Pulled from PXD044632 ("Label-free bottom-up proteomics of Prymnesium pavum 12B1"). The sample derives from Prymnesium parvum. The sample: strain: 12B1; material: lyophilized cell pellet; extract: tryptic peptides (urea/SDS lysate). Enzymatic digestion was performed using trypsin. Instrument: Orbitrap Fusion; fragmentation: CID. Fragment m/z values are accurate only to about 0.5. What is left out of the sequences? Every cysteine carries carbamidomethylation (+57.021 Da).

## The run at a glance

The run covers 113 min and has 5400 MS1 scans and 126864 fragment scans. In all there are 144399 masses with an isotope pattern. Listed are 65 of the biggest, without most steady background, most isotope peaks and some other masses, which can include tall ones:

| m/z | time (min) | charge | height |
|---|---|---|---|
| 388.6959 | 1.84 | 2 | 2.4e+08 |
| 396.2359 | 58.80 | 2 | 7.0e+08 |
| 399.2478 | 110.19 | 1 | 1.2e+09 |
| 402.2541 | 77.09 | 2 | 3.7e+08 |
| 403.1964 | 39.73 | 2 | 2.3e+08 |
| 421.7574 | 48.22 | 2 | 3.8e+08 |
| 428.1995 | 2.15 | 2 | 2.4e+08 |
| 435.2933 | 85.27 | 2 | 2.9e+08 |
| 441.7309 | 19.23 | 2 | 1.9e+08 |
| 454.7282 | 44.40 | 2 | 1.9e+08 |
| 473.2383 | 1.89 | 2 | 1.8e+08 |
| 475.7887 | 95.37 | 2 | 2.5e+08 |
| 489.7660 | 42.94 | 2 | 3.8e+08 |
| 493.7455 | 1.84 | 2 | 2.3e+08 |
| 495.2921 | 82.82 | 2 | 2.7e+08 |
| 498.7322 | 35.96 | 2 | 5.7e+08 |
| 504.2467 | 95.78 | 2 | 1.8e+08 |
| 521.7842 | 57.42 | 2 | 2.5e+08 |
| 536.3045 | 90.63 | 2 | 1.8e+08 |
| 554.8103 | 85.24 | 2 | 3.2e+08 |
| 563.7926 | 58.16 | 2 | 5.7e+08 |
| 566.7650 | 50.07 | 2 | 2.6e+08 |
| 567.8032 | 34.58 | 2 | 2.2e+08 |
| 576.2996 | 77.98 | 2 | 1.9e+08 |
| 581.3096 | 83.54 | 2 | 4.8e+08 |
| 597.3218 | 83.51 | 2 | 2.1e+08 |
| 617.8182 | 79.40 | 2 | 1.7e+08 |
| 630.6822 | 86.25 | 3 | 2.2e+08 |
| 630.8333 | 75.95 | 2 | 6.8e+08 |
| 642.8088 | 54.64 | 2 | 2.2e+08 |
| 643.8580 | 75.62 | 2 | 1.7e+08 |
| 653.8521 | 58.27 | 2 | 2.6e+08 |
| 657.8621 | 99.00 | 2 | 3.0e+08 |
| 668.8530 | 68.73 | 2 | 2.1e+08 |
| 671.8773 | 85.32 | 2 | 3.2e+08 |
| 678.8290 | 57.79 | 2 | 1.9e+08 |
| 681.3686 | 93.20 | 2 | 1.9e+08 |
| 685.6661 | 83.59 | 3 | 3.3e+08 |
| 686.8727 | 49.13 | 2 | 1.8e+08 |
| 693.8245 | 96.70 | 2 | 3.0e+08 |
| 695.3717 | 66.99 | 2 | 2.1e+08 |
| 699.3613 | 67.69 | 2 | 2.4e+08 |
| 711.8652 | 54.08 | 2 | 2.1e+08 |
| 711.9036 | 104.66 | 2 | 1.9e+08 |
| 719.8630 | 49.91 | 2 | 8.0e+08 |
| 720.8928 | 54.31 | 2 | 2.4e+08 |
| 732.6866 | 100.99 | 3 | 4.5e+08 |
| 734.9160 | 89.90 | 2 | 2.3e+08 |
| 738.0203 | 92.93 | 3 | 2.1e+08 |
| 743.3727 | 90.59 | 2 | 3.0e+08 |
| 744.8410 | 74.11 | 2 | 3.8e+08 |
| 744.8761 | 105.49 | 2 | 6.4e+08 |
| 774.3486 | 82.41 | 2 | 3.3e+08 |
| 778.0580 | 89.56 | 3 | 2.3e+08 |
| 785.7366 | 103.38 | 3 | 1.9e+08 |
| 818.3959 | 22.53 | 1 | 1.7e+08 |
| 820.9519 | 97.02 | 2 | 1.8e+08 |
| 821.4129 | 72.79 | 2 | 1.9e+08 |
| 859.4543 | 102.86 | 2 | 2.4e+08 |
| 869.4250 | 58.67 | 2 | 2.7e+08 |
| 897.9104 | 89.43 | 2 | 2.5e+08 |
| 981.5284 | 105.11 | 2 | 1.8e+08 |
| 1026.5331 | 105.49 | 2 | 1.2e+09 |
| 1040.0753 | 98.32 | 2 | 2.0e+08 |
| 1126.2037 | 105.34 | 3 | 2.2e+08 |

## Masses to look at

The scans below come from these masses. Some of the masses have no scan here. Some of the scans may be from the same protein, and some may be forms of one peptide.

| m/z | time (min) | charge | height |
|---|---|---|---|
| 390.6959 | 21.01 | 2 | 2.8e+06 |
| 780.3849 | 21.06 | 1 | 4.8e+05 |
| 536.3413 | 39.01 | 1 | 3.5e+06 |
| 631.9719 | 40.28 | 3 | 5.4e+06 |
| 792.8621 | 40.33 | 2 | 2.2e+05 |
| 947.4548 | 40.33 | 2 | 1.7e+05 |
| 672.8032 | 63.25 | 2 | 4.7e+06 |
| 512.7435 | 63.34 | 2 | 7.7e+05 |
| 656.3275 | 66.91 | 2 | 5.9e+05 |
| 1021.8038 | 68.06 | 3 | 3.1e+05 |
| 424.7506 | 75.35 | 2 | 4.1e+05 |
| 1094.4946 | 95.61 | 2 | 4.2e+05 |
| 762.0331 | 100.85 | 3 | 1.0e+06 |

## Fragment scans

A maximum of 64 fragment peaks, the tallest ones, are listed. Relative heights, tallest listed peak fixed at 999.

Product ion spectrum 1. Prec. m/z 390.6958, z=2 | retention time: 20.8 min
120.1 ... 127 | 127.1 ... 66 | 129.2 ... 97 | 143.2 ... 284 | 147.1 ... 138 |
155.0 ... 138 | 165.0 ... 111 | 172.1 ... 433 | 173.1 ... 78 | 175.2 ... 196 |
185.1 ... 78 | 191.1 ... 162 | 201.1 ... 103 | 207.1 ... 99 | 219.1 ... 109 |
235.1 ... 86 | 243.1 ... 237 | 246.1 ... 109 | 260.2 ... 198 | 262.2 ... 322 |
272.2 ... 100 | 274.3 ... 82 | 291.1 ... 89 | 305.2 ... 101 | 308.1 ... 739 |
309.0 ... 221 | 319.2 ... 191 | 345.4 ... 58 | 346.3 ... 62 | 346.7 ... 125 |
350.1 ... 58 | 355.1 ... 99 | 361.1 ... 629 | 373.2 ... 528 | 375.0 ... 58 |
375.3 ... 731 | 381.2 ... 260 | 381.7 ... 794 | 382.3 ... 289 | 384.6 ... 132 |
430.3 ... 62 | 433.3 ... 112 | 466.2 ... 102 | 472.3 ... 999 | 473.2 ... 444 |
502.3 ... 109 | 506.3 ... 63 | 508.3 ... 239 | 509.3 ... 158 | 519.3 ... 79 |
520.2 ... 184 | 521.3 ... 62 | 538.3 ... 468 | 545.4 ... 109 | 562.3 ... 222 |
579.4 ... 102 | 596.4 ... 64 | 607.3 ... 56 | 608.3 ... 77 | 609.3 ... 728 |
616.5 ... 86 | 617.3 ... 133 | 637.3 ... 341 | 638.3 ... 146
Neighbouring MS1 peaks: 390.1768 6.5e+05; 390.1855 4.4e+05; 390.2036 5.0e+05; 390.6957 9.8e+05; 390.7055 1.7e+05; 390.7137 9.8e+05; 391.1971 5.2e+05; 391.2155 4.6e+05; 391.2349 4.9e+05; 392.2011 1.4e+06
Sequences that fit:
  GNAYLDK, confident, 99%
Protein: peptidylprolyl isomerase (AB1Y20_004552, A0AB34IYF0)
Fragment assignments: 129.2 y1-H2O+; 147.1 y1+; 155.0 b2-NH3+; 172.1 b2+; 243.1 b3+; 262.2 y2+; 305.2 y5++; 375.3 y3+; 381.7 parent-H2O++; 519.3 b5+; 538.3 y4+; 609.3 y5+; 617.3 b6-NH3+

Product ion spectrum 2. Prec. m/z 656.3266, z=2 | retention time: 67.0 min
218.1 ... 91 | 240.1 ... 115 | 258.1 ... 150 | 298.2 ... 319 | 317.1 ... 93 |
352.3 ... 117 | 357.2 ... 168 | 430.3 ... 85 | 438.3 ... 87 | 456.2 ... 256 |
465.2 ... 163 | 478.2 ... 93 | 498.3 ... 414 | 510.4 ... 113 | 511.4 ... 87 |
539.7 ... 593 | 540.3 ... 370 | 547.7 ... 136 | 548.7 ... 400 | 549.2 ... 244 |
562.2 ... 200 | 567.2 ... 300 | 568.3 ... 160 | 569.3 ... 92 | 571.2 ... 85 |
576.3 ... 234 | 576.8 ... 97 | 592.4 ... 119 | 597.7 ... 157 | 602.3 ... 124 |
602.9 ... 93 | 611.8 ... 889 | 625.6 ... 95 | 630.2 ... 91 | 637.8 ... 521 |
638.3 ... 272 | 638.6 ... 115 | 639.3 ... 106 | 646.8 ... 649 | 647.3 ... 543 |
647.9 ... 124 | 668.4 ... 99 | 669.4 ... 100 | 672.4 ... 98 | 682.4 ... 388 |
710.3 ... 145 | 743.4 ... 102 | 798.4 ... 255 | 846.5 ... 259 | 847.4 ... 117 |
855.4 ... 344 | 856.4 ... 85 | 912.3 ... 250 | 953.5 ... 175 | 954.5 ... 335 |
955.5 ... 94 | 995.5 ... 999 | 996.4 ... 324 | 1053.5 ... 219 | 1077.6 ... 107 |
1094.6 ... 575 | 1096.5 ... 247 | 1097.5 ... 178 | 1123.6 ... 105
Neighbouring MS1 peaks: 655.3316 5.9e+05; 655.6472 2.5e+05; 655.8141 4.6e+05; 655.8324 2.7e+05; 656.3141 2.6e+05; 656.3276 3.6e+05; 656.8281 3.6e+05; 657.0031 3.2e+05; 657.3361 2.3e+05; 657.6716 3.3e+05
Sequences that fit:
  AVSSHEVGDLVGAA, confident, 99%
Protein: TLDc domain-containing protein (AB1Y20_023587, A0AB34JEP7)
Fragment assignments: 218.1 y3+; 240.1 b3-H2O+; 258.1 b3+; 317.1 y4+; 430.3 y5+; 498.3 b10++; 571.2 y12++; 602.3 y7+; 611.8 b13++ or y13-H2O++; 647.3 parent-H2O++; 710.3 b7+; 995.5 b10+; 996.4 b10+ 13C; 1094.6 b11+; 1123.6 y12-H2O+ or a12+

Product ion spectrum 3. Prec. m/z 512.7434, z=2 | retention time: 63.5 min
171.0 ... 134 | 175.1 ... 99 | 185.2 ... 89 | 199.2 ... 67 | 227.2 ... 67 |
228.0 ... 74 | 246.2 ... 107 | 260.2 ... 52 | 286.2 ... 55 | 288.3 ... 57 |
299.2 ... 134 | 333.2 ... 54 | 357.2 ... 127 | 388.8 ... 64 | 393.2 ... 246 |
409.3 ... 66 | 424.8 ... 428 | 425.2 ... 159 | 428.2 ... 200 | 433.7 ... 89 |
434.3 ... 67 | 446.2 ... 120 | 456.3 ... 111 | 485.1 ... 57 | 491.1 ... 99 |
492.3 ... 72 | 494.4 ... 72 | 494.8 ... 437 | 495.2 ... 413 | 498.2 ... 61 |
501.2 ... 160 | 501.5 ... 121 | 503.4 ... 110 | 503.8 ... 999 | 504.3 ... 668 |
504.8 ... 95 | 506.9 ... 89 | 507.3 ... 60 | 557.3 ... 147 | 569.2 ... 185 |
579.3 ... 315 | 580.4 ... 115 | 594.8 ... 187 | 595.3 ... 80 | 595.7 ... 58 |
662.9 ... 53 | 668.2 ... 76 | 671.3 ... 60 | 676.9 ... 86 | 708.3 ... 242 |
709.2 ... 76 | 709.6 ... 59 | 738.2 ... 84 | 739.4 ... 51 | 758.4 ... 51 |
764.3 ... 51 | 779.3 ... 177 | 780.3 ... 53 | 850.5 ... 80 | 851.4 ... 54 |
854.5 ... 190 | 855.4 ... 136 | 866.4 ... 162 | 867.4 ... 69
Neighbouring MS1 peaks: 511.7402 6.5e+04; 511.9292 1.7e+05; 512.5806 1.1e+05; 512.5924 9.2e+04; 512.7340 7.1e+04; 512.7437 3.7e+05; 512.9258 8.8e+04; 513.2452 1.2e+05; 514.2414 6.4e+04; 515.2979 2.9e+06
Sequences that fit:
  ASSAEWFAR, confident, 99%
Protein: TLDc domain-containing protein (AB1Y20_023587, A0AB34JEP7)
Fragment assignments: 175.1 y1+; 246.2 y2+ or b3+; 393.2 y3+; 424.8 y7-H2O++; 428.2 b5-H2O+; 433.7 y7++; 446.2 b5+; 503.8 parent-H2O++; 579.3 y4+; 580.4 y4+ 13C; 708.3 y5+; 709.2 y5+ 13C; 779.3 b7+ or y6+; 850.5 b8+; 851.4 b8+ 13C; 866.4 y7+; 867.4 y7+ 13C

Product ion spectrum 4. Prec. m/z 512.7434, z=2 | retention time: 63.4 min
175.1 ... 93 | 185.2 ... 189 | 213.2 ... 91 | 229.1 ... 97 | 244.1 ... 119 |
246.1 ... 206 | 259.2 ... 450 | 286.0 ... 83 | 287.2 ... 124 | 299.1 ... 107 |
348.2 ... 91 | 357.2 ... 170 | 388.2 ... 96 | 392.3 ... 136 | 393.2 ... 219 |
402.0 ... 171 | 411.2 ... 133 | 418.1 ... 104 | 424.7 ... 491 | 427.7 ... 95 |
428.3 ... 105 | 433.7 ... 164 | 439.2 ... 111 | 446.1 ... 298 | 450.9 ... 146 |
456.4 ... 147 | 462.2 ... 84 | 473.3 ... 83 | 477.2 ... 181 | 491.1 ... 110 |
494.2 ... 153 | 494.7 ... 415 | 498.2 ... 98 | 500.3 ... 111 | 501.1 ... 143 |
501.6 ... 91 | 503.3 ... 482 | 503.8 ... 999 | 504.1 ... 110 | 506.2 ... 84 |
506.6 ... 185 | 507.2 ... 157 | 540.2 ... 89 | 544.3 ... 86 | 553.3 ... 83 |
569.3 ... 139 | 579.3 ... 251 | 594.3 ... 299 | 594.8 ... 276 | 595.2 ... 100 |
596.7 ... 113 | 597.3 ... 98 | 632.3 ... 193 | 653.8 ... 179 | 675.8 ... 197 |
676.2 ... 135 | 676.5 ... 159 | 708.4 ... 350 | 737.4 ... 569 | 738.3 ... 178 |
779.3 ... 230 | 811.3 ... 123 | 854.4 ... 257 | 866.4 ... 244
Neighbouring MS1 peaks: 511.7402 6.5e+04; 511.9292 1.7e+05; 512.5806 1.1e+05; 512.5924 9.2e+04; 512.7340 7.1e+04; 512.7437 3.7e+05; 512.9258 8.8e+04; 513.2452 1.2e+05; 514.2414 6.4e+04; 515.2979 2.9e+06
Same precursor as scan 3 and at about the same time. Recurring here: scan 3's b5+, y1+, y3+, y4+, y5+, y7+ and y7++.
Sequences that fit:
  ASSAEWFAR, confident, 99%
Protein: TLDc domain-containing protein (AB1Y20_023587, A0AB34JEP7)
Fragment assignments: 175.1 y1+; 229.1 y2-NH3+ or b3-NH3+; 246.1 b3+ or y2+; 299.1 b4-H2O+; 393.2 y3+; 424.7 y7-H2O++; 433.7 y7++; 446.1 b5+; 477.2 y8++; 503.8 parent-H2O++; 579.3 y4+; 632.3 b6+; 708.4 y5+; 779.3 y6+ or b7+; 866.4 y7+

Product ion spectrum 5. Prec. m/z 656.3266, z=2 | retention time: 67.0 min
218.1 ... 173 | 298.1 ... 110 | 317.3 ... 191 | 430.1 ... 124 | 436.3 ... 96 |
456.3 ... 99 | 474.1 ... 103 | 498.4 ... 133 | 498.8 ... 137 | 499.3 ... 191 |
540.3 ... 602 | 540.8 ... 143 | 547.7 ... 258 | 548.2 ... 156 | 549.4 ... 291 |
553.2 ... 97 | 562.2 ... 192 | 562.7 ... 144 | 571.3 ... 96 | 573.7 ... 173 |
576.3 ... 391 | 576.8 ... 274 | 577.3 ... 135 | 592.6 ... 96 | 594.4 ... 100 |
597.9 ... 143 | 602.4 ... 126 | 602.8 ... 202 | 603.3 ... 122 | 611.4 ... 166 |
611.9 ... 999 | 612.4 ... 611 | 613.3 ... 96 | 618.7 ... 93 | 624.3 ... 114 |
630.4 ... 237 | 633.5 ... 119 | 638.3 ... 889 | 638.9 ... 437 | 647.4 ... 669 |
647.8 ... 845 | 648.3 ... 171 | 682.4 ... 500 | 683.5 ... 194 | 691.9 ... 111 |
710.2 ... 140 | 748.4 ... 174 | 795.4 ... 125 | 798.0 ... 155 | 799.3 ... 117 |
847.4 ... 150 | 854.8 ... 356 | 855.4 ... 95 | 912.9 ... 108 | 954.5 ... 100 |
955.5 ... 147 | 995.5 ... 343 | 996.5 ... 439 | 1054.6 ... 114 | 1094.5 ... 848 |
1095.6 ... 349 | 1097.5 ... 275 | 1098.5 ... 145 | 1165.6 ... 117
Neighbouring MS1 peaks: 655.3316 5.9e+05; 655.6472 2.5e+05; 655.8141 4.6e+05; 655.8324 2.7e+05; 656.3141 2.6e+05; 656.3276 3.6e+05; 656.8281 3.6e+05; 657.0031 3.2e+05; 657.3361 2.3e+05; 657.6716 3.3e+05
Same precursor as scan 2 and at about the same time. Shared peaks include scan 2's b7+, b10+, b11+, y3+, y4+, y5+, y7+ and y12++.
Sequences that fit:
  AVSSHEVGDLVGAA, confident, 99%
Protein: TLDc domain-containing protein (AB1Y20_023587, A0AB34JEP7)
Fragment assignments: 218.1 y3+; 317.3 y4+; 430.1 y5+; 571.3 y12++; 576.3 b12++; 602.4 y7+; 611.4 b6+; 611.9 b13++ or y13-H2O++; 647.8 parent-H2O++; 710.2 b7+; 995.5 b10+; 1054.6 y11+; 1094.5 b11+; 1095.6 b11+ 13C

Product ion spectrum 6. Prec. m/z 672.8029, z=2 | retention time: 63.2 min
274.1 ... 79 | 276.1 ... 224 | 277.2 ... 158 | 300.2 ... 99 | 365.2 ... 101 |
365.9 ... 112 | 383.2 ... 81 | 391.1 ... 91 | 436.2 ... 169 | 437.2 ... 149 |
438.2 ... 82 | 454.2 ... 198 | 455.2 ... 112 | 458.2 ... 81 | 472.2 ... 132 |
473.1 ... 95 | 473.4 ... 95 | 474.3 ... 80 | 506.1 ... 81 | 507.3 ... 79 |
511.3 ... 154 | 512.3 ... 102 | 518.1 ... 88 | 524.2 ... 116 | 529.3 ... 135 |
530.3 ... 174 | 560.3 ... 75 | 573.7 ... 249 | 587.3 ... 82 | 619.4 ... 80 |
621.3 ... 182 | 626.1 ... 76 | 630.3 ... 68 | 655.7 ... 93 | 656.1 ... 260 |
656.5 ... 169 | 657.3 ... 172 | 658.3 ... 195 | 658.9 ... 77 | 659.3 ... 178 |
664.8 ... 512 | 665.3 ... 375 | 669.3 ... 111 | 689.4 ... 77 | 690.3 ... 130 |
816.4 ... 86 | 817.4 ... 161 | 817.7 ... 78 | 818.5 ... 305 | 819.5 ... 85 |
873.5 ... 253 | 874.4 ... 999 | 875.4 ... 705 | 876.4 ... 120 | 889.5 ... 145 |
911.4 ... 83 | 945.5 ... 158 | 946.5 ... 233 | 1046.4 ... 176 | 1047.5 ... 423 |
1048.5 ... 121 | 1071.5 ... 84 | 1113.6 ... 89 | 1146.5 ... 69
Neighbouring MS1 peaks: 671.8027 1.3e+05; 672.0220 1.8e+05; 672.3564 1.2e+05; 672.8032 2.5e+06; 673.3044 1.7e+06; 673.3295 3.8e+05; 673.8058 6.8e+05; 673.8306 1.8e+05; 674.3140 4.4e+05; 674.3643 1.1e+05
Sequences that fit:
  EAVTAGFYDDTR, confident, 99%
Protein: peptidylprolyl isomerase (AB1Y20_004552, A0AB34IYF0)
Fragment assignments: 276.1 y2+; 300.2 b3+; 383.2 b4-H2O+; 391.1 y3+; 454.2 b5-H2O+; 472.2 b5+; 506.1 y4+; 511.3 b6-H2O+; 529.3 b6+; 658.3 b7-H2O+; 664.8 parent-NH3++; 669.3 y5+; 816.4 y6+; 873.5 y7+

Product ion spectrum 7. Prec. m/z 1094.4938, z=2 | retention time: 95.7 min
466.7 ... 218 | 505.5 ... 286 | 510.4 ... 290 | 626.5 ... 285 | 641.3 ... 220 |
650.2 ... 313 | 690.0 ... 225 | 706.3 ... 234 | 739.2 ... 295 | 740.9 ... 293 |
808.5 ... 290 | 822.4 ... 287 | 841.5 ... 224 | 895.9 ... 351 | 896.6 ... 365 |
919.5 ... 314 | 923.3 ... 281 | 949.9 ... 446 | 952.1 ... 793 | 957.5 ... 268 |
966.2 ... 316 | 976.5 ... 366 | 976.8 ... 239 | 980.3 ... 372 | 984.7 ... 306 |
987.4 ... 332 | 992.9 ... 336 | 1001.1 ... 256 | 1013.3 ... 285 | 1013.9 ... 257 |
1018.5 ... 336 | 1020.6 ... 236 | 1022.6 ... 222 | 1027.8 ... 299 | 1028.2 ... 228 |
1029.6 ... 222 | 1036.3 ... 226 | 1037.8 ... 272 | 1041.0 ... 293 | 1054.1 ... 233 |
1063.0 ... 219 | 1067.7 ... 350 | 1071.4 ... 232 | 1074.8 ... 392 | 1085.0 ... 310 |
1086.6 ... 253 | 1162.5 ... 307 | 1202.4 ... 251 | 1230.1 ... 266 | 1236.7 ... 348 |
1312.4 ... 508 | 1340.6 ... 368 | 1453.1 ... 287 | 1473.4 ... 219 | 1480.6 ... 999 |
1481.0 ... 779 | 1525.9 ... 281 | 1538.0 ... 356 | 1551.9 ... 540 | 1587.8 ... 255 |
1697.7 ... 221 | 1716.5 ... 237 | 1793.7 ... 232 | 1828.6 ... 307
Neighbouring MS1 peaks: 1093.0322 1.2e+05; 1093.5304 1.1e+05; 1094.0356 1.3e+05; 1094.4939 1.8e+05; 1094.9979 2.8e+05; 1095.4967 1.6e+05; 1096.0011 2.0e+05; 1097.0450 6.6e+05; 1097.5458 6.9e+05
Sequences that fit:
  LDGM(+15.99)GFAPFGEVEGDGM(+15.99)TVVK, probable, 90%
Protein: peptidylprolyl isomerase (AB1Y20_004552, A0AB34IYF0)
Fragment assignments: 650.2 y6+; 740.9 y14++; 822.4 y8+; 952.1 y18++; 980.3 y19++; 1037.8 y20++; 1085.0 parent-H2O++; 1236.7 y12+; 1480.6 y14+; 1551.9 y15+

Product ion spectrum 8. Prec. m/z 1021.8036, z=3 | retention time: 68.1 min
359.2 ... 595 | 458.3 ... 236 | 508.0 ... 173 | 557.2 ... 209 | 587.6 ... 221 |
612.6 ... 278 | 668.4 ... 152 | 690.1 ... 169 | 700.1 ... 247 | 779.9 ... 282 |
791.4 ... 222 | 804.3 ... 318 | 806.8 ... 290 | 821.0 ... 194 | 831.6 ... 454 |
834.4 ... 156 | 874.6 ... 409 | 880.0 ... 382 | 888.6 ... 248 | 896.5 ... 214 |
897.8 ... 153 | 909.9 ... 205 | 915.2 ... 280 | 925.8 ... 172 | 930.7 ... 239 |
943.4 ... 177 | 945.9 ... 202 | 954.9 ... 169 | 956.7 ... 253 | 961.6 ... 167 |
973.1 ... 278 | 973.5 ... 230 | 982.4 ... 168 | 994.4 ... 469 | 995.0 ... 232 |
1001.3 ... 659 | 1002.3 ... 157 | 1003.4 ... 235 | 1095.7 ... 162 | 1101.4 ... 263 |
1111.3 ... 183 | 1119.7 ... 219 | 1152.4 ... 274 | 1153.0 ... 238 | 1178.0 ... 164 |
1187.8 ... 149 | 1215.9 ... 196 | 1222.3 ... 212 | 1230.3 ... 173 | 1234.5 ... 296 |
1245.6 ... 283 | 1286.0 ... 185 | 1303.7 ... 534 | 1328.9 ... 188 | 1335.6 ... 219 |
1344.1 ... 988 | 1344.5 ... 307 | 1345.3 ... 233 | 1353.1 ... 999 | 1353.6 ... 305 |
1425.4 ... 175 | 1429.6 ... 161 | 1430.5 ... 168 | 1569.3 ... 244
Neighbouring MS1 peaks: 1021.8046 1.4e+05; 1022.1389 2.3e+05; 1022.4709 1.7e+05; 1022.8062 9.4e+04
Sequences that fit:
  GYLTNVRPEGSAP(+15.99)AEEAADGTSDTAEVPSR, likely, 70%
  anything else, unlikely, 30%
Protein: RRM domain-containing protein (AB1Y20_003890, A0AB34J5Z4), if the peptide is right
Fragment assignments: 359.2 y3+; 458.3 y4+; 779.9 b15++; 804.3 b7+; 880.0 b17++; 909.9 y18++; 943.4 y9-H2O+; 945.9 y19++; 973.1 b19++; 1001.3 b20++; 1095.7 b22++; 1153.0 b23++; 1234.5 y12+; 1245.6 b12+; 1303.7 b26++; 1344.1 b27-H2O++; 1353.1 b27++; 1429.6 b14+; 1430.5 b14+ 13C

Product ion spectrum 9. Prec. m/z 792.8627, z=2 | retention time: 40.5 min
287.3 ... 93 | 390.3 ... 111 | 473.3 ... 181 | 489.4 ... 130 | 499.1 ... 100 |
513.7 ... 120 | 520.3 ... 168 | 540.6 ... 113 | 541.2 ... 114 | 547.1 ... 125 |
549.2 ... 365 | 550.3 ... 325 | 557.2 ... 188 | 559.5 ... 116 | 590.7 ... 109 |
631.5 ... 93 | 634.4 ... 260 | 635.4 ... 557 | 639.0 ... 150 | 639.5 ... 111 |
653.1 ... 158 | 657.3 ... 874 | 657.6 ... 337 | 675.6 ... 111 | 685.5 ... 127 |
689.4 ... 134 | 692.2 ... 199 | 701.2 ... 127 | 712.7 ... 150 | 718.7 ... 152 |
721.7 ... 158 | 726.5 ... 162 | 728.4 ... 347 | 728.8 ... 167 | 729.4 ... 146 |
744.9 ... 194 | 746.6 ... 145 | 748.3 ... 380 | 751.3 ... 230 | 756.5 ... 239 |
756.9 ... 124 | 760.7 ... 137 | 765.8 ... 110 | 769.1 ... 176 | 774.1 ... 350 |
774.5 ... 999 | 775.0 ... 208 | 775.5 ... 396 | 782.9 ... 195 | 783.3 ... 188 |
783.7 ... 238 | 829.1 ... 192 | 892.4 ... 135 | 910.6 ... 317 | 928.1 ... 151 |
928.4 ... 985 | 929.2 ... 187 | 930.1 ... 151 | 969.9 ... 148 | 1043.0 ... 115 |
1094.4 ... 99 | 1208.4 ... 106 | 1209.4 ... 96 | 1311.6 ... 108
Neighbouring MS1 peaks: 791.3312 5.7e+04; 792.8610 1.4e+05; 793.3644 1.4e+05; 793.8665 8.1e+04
Sequences that fit:
  DSDPAAGNTVPSPGGSR, confident, 99%
Protein: RRM domain-containing protein (AB1Y20_003890, A0AB34J5Z4)
Fragment assignments: 473.3 y5+; 557.2 b6+; 634.4 y14++; 657.3 y7+; 728.4 b8+; 756.5 y8+; 783.7 parent-H2O++; 928.4 b10+; 1094.4 b12-H2O+

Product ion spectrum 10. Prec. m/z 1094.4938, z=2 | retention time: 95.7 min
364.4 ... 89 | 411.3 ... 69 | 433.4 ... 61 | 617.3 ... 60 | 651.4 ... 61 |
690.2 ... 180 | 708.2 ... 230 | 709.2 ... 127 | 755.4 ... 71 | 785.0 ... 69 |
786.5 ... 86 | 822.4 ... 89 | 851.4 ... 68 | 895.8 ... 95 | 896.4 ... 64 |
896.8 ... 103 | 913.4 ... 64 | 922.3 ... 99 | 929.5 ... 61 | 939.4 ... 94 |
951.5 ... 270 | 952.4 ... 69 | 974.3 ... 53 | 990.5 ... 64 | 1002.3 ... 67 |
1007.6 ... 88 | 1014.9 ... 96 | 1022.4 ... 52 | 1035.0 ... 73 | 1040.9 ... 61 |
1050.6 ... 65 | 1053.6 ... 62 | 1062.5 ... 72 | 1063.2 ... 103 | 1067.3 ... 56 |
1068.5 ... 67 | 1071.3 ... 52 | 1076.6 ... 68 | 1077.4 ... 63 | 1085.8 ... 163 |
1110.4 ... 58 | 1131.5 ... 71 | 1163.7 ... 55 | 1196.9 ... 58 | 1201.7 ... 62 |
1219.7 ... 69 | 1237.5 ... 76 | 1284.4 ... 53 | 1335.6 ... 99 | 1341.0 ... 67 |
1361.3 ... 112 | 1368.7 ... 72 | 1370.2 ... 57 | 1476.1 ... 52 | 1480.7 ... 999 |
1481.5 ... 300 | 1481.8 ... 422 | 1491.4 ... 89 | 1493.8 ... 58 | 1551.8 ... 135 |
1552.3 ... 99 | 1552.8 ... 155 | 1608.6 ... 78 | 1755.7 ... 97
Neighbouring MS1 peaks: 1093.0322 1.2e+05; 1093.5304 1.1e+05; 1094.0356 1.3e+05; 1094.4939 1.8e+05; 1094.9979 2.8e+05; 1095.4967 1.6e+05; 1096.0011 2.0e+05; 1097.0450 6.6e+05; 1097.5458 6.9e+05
Same precursor as scan 7 and at about the same time. Shared peaks include scan 7's y8+, y14+ and y15+.
Sequences that fit:
  LDGM(+15.99)GFAPFGEVEGDGM(+15.99)TVVK, probable, 90%
Protein: peptidylprolyl isomerase (AB1Y20_004552, A0AB34IYF0)
Fragment assignments: 690.2 b7-H2O+; 708.2 b7+; 709.2 b7+ 13C; 822.4 y8+; 951.5 y9+; 1050.6 y10+; 1237.5 b12+; 1480.7 y14+; 1551.8 y15+; 1755.7 y17+

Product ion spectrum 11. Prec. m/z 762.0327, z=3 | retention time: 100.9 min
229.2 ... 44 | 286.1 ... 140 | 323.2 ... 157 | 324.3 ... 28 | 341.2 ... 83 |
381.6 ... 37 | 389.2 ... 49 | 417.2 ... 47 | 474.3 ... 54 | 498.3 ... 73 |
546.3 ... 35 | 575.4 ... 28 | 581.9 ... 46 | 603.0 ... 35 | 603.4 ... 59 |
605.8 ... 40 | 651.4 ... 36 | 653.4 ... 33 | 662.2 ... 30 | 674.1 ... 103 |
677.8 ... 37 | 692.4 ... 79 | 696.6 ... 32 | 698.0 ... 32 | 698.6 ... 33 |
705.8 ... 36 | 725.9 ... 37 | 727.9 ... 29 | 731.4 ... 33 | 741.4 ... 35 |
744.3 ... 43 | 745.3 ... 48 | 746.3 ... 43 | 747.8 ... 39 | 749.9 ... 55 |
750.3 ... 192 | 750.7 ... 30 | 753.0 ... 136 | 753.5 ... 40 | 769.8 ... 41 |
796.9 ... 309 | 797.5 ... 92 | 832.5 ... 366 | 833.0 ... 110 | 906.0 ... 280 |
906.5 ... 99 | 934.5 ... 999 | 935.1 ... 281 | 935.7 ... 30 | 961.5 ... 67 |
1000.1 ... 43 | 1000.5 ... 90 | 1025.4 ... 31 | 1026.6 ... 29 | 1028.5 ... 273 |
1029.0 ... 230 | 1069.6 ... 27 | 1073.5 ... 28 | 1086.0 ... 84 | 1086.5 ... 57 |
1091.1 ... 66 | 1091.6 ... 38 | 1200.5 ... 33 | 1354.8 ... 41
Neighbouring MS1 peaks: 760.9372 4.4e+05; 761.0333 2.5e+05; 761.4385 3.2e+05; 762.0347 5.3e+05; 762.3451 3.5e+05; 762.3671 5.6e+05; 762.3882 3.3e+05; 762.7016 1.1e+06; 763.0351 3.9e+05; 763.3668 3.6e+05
Against scan 7, this peptide measures about 96.10 Da heavier. Moved by the same mass, divided by the ion's charge: that scan's y18++ to 1000.5 (y19++ here), y19++ to 1028.5 (y20++ here), y20++ to 1086.0 (y21++ here).
Sequences that fit:
  LDGMGFAPFGEVEGDGMTVVKK, confident, 99%
Protein: peptidylprolyl isomerase (AB1Y20_004552, A0AB34IYF0)
Fragment assignments: 229.2 b2+; 286.1 b3+; 417.2 b4+; 474.3 b5+; 581.9 y11++; 603.4 b6-H2O+; 692.4 b7+; 753.0 b15-H2O++; 796.9 y15++; 832.5 y16++; 906.0 y17++; 934.5 y9+; 1000.5 y19++; 1028.5 y20++; 1069.6 b21++; 1086.0 y21++

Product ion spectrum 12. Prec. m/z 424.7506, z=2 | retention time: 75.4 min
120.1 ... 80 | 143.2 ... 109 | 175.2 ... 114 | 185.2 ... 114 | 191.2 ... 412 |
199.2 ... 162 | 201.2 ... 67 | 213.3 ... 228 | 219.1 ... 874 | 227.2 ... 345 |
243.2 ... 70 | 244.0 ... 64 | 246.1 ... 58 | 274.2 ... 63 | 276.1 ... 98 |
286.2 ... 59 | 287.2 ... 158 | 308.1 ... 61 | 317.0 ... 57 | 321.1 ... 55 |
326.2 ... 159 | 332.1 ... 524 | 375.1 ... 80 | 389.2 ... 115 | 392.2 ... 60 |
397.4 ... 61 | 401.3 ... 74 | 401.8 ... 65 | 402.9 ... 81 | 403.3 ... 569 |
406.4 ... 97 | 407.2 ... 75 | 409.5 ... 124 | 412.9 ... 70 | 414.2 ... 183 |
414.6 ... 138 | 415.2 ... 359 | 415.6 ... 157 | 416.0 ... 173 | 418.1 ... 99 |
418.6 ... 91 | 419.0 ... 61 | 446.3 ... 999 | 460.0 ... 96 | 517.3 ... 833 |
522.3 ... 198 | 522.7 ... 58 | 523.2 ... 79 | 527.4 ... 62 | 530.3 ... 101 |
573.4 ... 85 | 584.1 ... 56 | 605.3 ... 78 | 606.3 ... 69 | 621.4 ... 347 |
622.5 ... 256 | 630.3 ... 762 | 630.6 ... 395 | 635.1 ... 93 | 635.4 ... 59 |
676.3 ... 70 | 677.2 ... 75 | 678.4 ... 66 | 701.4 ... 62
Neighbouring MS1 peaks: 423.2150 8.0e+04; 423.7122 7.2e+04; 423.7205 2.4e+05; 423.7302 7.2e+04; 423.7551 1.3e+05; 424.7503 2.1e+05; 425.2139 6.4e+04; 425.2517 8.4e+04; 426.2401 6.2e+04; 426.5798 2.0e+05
Sequences that fit:
  FALAGLTR, confident, 99%
Protein: Ketoreductase domain-containing protein (AB1Y20_014942, A0AB34JZY0)
Fragment assignments: 175.2 y1+; 191.2 a2+; 201.2 b2-H2O+; 219.1 b2+; 276.1 y2+; 332.1 b3+; 389.2 y3+; 403.3 b4+; 415.6 parent-H2O++; 446.3 y4+; 517.3 y5+; 573.4 b6+; 630.3 y6+; 701.4 y7+

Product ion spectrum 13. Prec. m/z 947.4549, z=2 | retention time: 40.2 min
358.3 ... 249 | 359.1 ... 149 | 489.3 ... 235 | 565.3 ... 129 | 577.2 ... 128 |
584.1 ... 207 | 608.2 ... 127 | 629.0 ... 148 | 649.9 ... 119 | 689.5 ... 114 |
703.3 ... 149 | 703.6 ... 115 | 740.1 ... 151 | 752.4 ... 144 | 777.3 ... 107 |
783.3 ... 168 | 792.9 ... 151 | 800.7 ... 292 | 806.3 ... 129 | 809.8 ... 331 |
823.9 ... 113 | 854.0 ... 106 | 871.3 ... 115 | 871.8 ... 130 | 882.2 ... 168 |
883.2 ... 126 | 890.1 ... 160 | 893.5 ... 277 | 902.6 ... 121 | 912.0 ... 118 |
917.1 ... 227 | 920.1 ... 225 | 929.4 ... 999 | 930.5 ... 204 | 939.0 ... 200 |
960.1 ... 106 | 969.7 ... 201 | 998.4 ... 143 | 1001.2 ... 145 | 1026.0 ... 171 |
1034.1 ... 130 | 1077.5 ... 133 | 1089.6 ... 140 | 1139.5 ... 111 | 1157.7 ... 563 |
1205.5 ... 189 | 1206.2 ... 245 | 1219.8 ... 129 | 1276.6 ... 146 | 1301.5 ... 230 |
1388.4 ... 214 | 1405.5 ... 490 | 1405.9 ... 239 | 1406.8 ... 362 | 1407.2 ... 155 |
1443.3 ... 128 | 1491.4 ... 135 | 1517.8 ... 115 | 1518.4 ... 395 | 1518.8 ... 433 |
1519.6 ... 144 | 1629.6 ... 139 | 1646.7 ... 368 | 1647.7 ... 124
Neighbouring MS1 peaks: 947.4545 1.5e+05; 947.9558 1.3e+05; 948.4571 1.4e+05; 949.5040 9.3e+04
Sequences that fit:
  IYNCGERPSQAEIQTK, confident, 99%
Protein: peptidylprolyl isomerase (AB1Y20_004552, A0AB34IYF0)
Fragment assignments: 358.3 y3-H2O+; 489.3 y4+; 608.2 b5+; 689.5 y6+; 752.4 y13++; 809.8 y14++; 893.5 b7+; 1077.5 b9+; 1157.7 y10+; 1205.5 b10+; 1276.6 b11+; 1405.5 b12+; 1518.8 b13+; 1519.6 b13+ 13C; 1646.7 b14+; 1647.7 b14+ 13C

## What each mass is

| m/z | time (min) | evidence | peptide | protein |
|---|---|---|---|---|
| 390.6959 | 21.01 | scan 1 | GNAYLDK | peptidylprolyl isomerase (A0AB34IYF0) |
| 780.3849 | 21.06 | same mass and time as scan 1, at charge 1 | GNAYLDK | peptidylprolyl isomerase (A0AB34IYF0) |
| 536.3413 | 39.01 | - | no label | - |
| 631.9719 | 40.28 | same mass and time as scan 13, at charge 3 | IYNCGERPSQAEIQTK | peptidylprolyl isomerase (A0AB34IYF0) |
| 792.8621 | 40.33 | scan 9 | DSDPAAGNTVPSPGGSR | RRM domain-containing protein (A0AB34J5Z4) |
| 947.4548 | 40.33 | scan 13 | IYNCGERPSQAEIQTK | peptidylprolyl isomerase (A0AB34IYF0) |
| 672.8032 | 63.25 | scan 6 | EAVTAGFYDDTR | peptidylprolyl isomerase (A0AB34IYF0) |
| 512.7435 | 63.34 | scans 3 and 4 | ASSAEWFAR | TLDc domain-containing protein (A0AB34JEP7) |
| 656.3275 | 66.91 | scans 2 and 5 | AVSSHEVGDLVGAA | TLDc domain-containing protein (A0AB34JEP7) |
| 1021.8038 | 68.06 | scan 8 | GYLTNVRPEGSAP(+15.99)AEEAADGTSDTAEVPSR (uncertain) | RRM domain-containing protein (A0AB34J5Z4), if the peptide is right |
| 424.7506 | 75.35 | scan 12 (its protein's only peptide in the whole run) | FALAGLTR | Ketoreductase domain-containing protein (A0AB34JZY0) (rests on one peptide) |
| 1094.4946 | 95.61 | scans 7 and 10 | LDGM(+15.99)GFAPFGEVEGDGM(+15.99)TVVK | peptidylprolyl isomerase (A0AB34IYF0) |
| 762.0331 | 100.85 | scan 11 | LDGMGFAPFGEVEGDGMTVVKK | peptidylprolyl isomerase (A0AB34IYF0) |

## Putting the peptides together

- Scans 1, 6, 7, 10, 11 and 13: 5 peptides of peptidylprolyl isomerase (AB1Y20_004552, A0AB34IYF0). These scans cover residues 50-61 and 129-173 of its 189 residues.
- Scans 2, 3, 4 and 5: 2 peptides of TLDc domain-containing protein (AB1Y20_023587, A0AB34JEP7). These scans cover residues 173-181 and 364-377 of its 377 residues.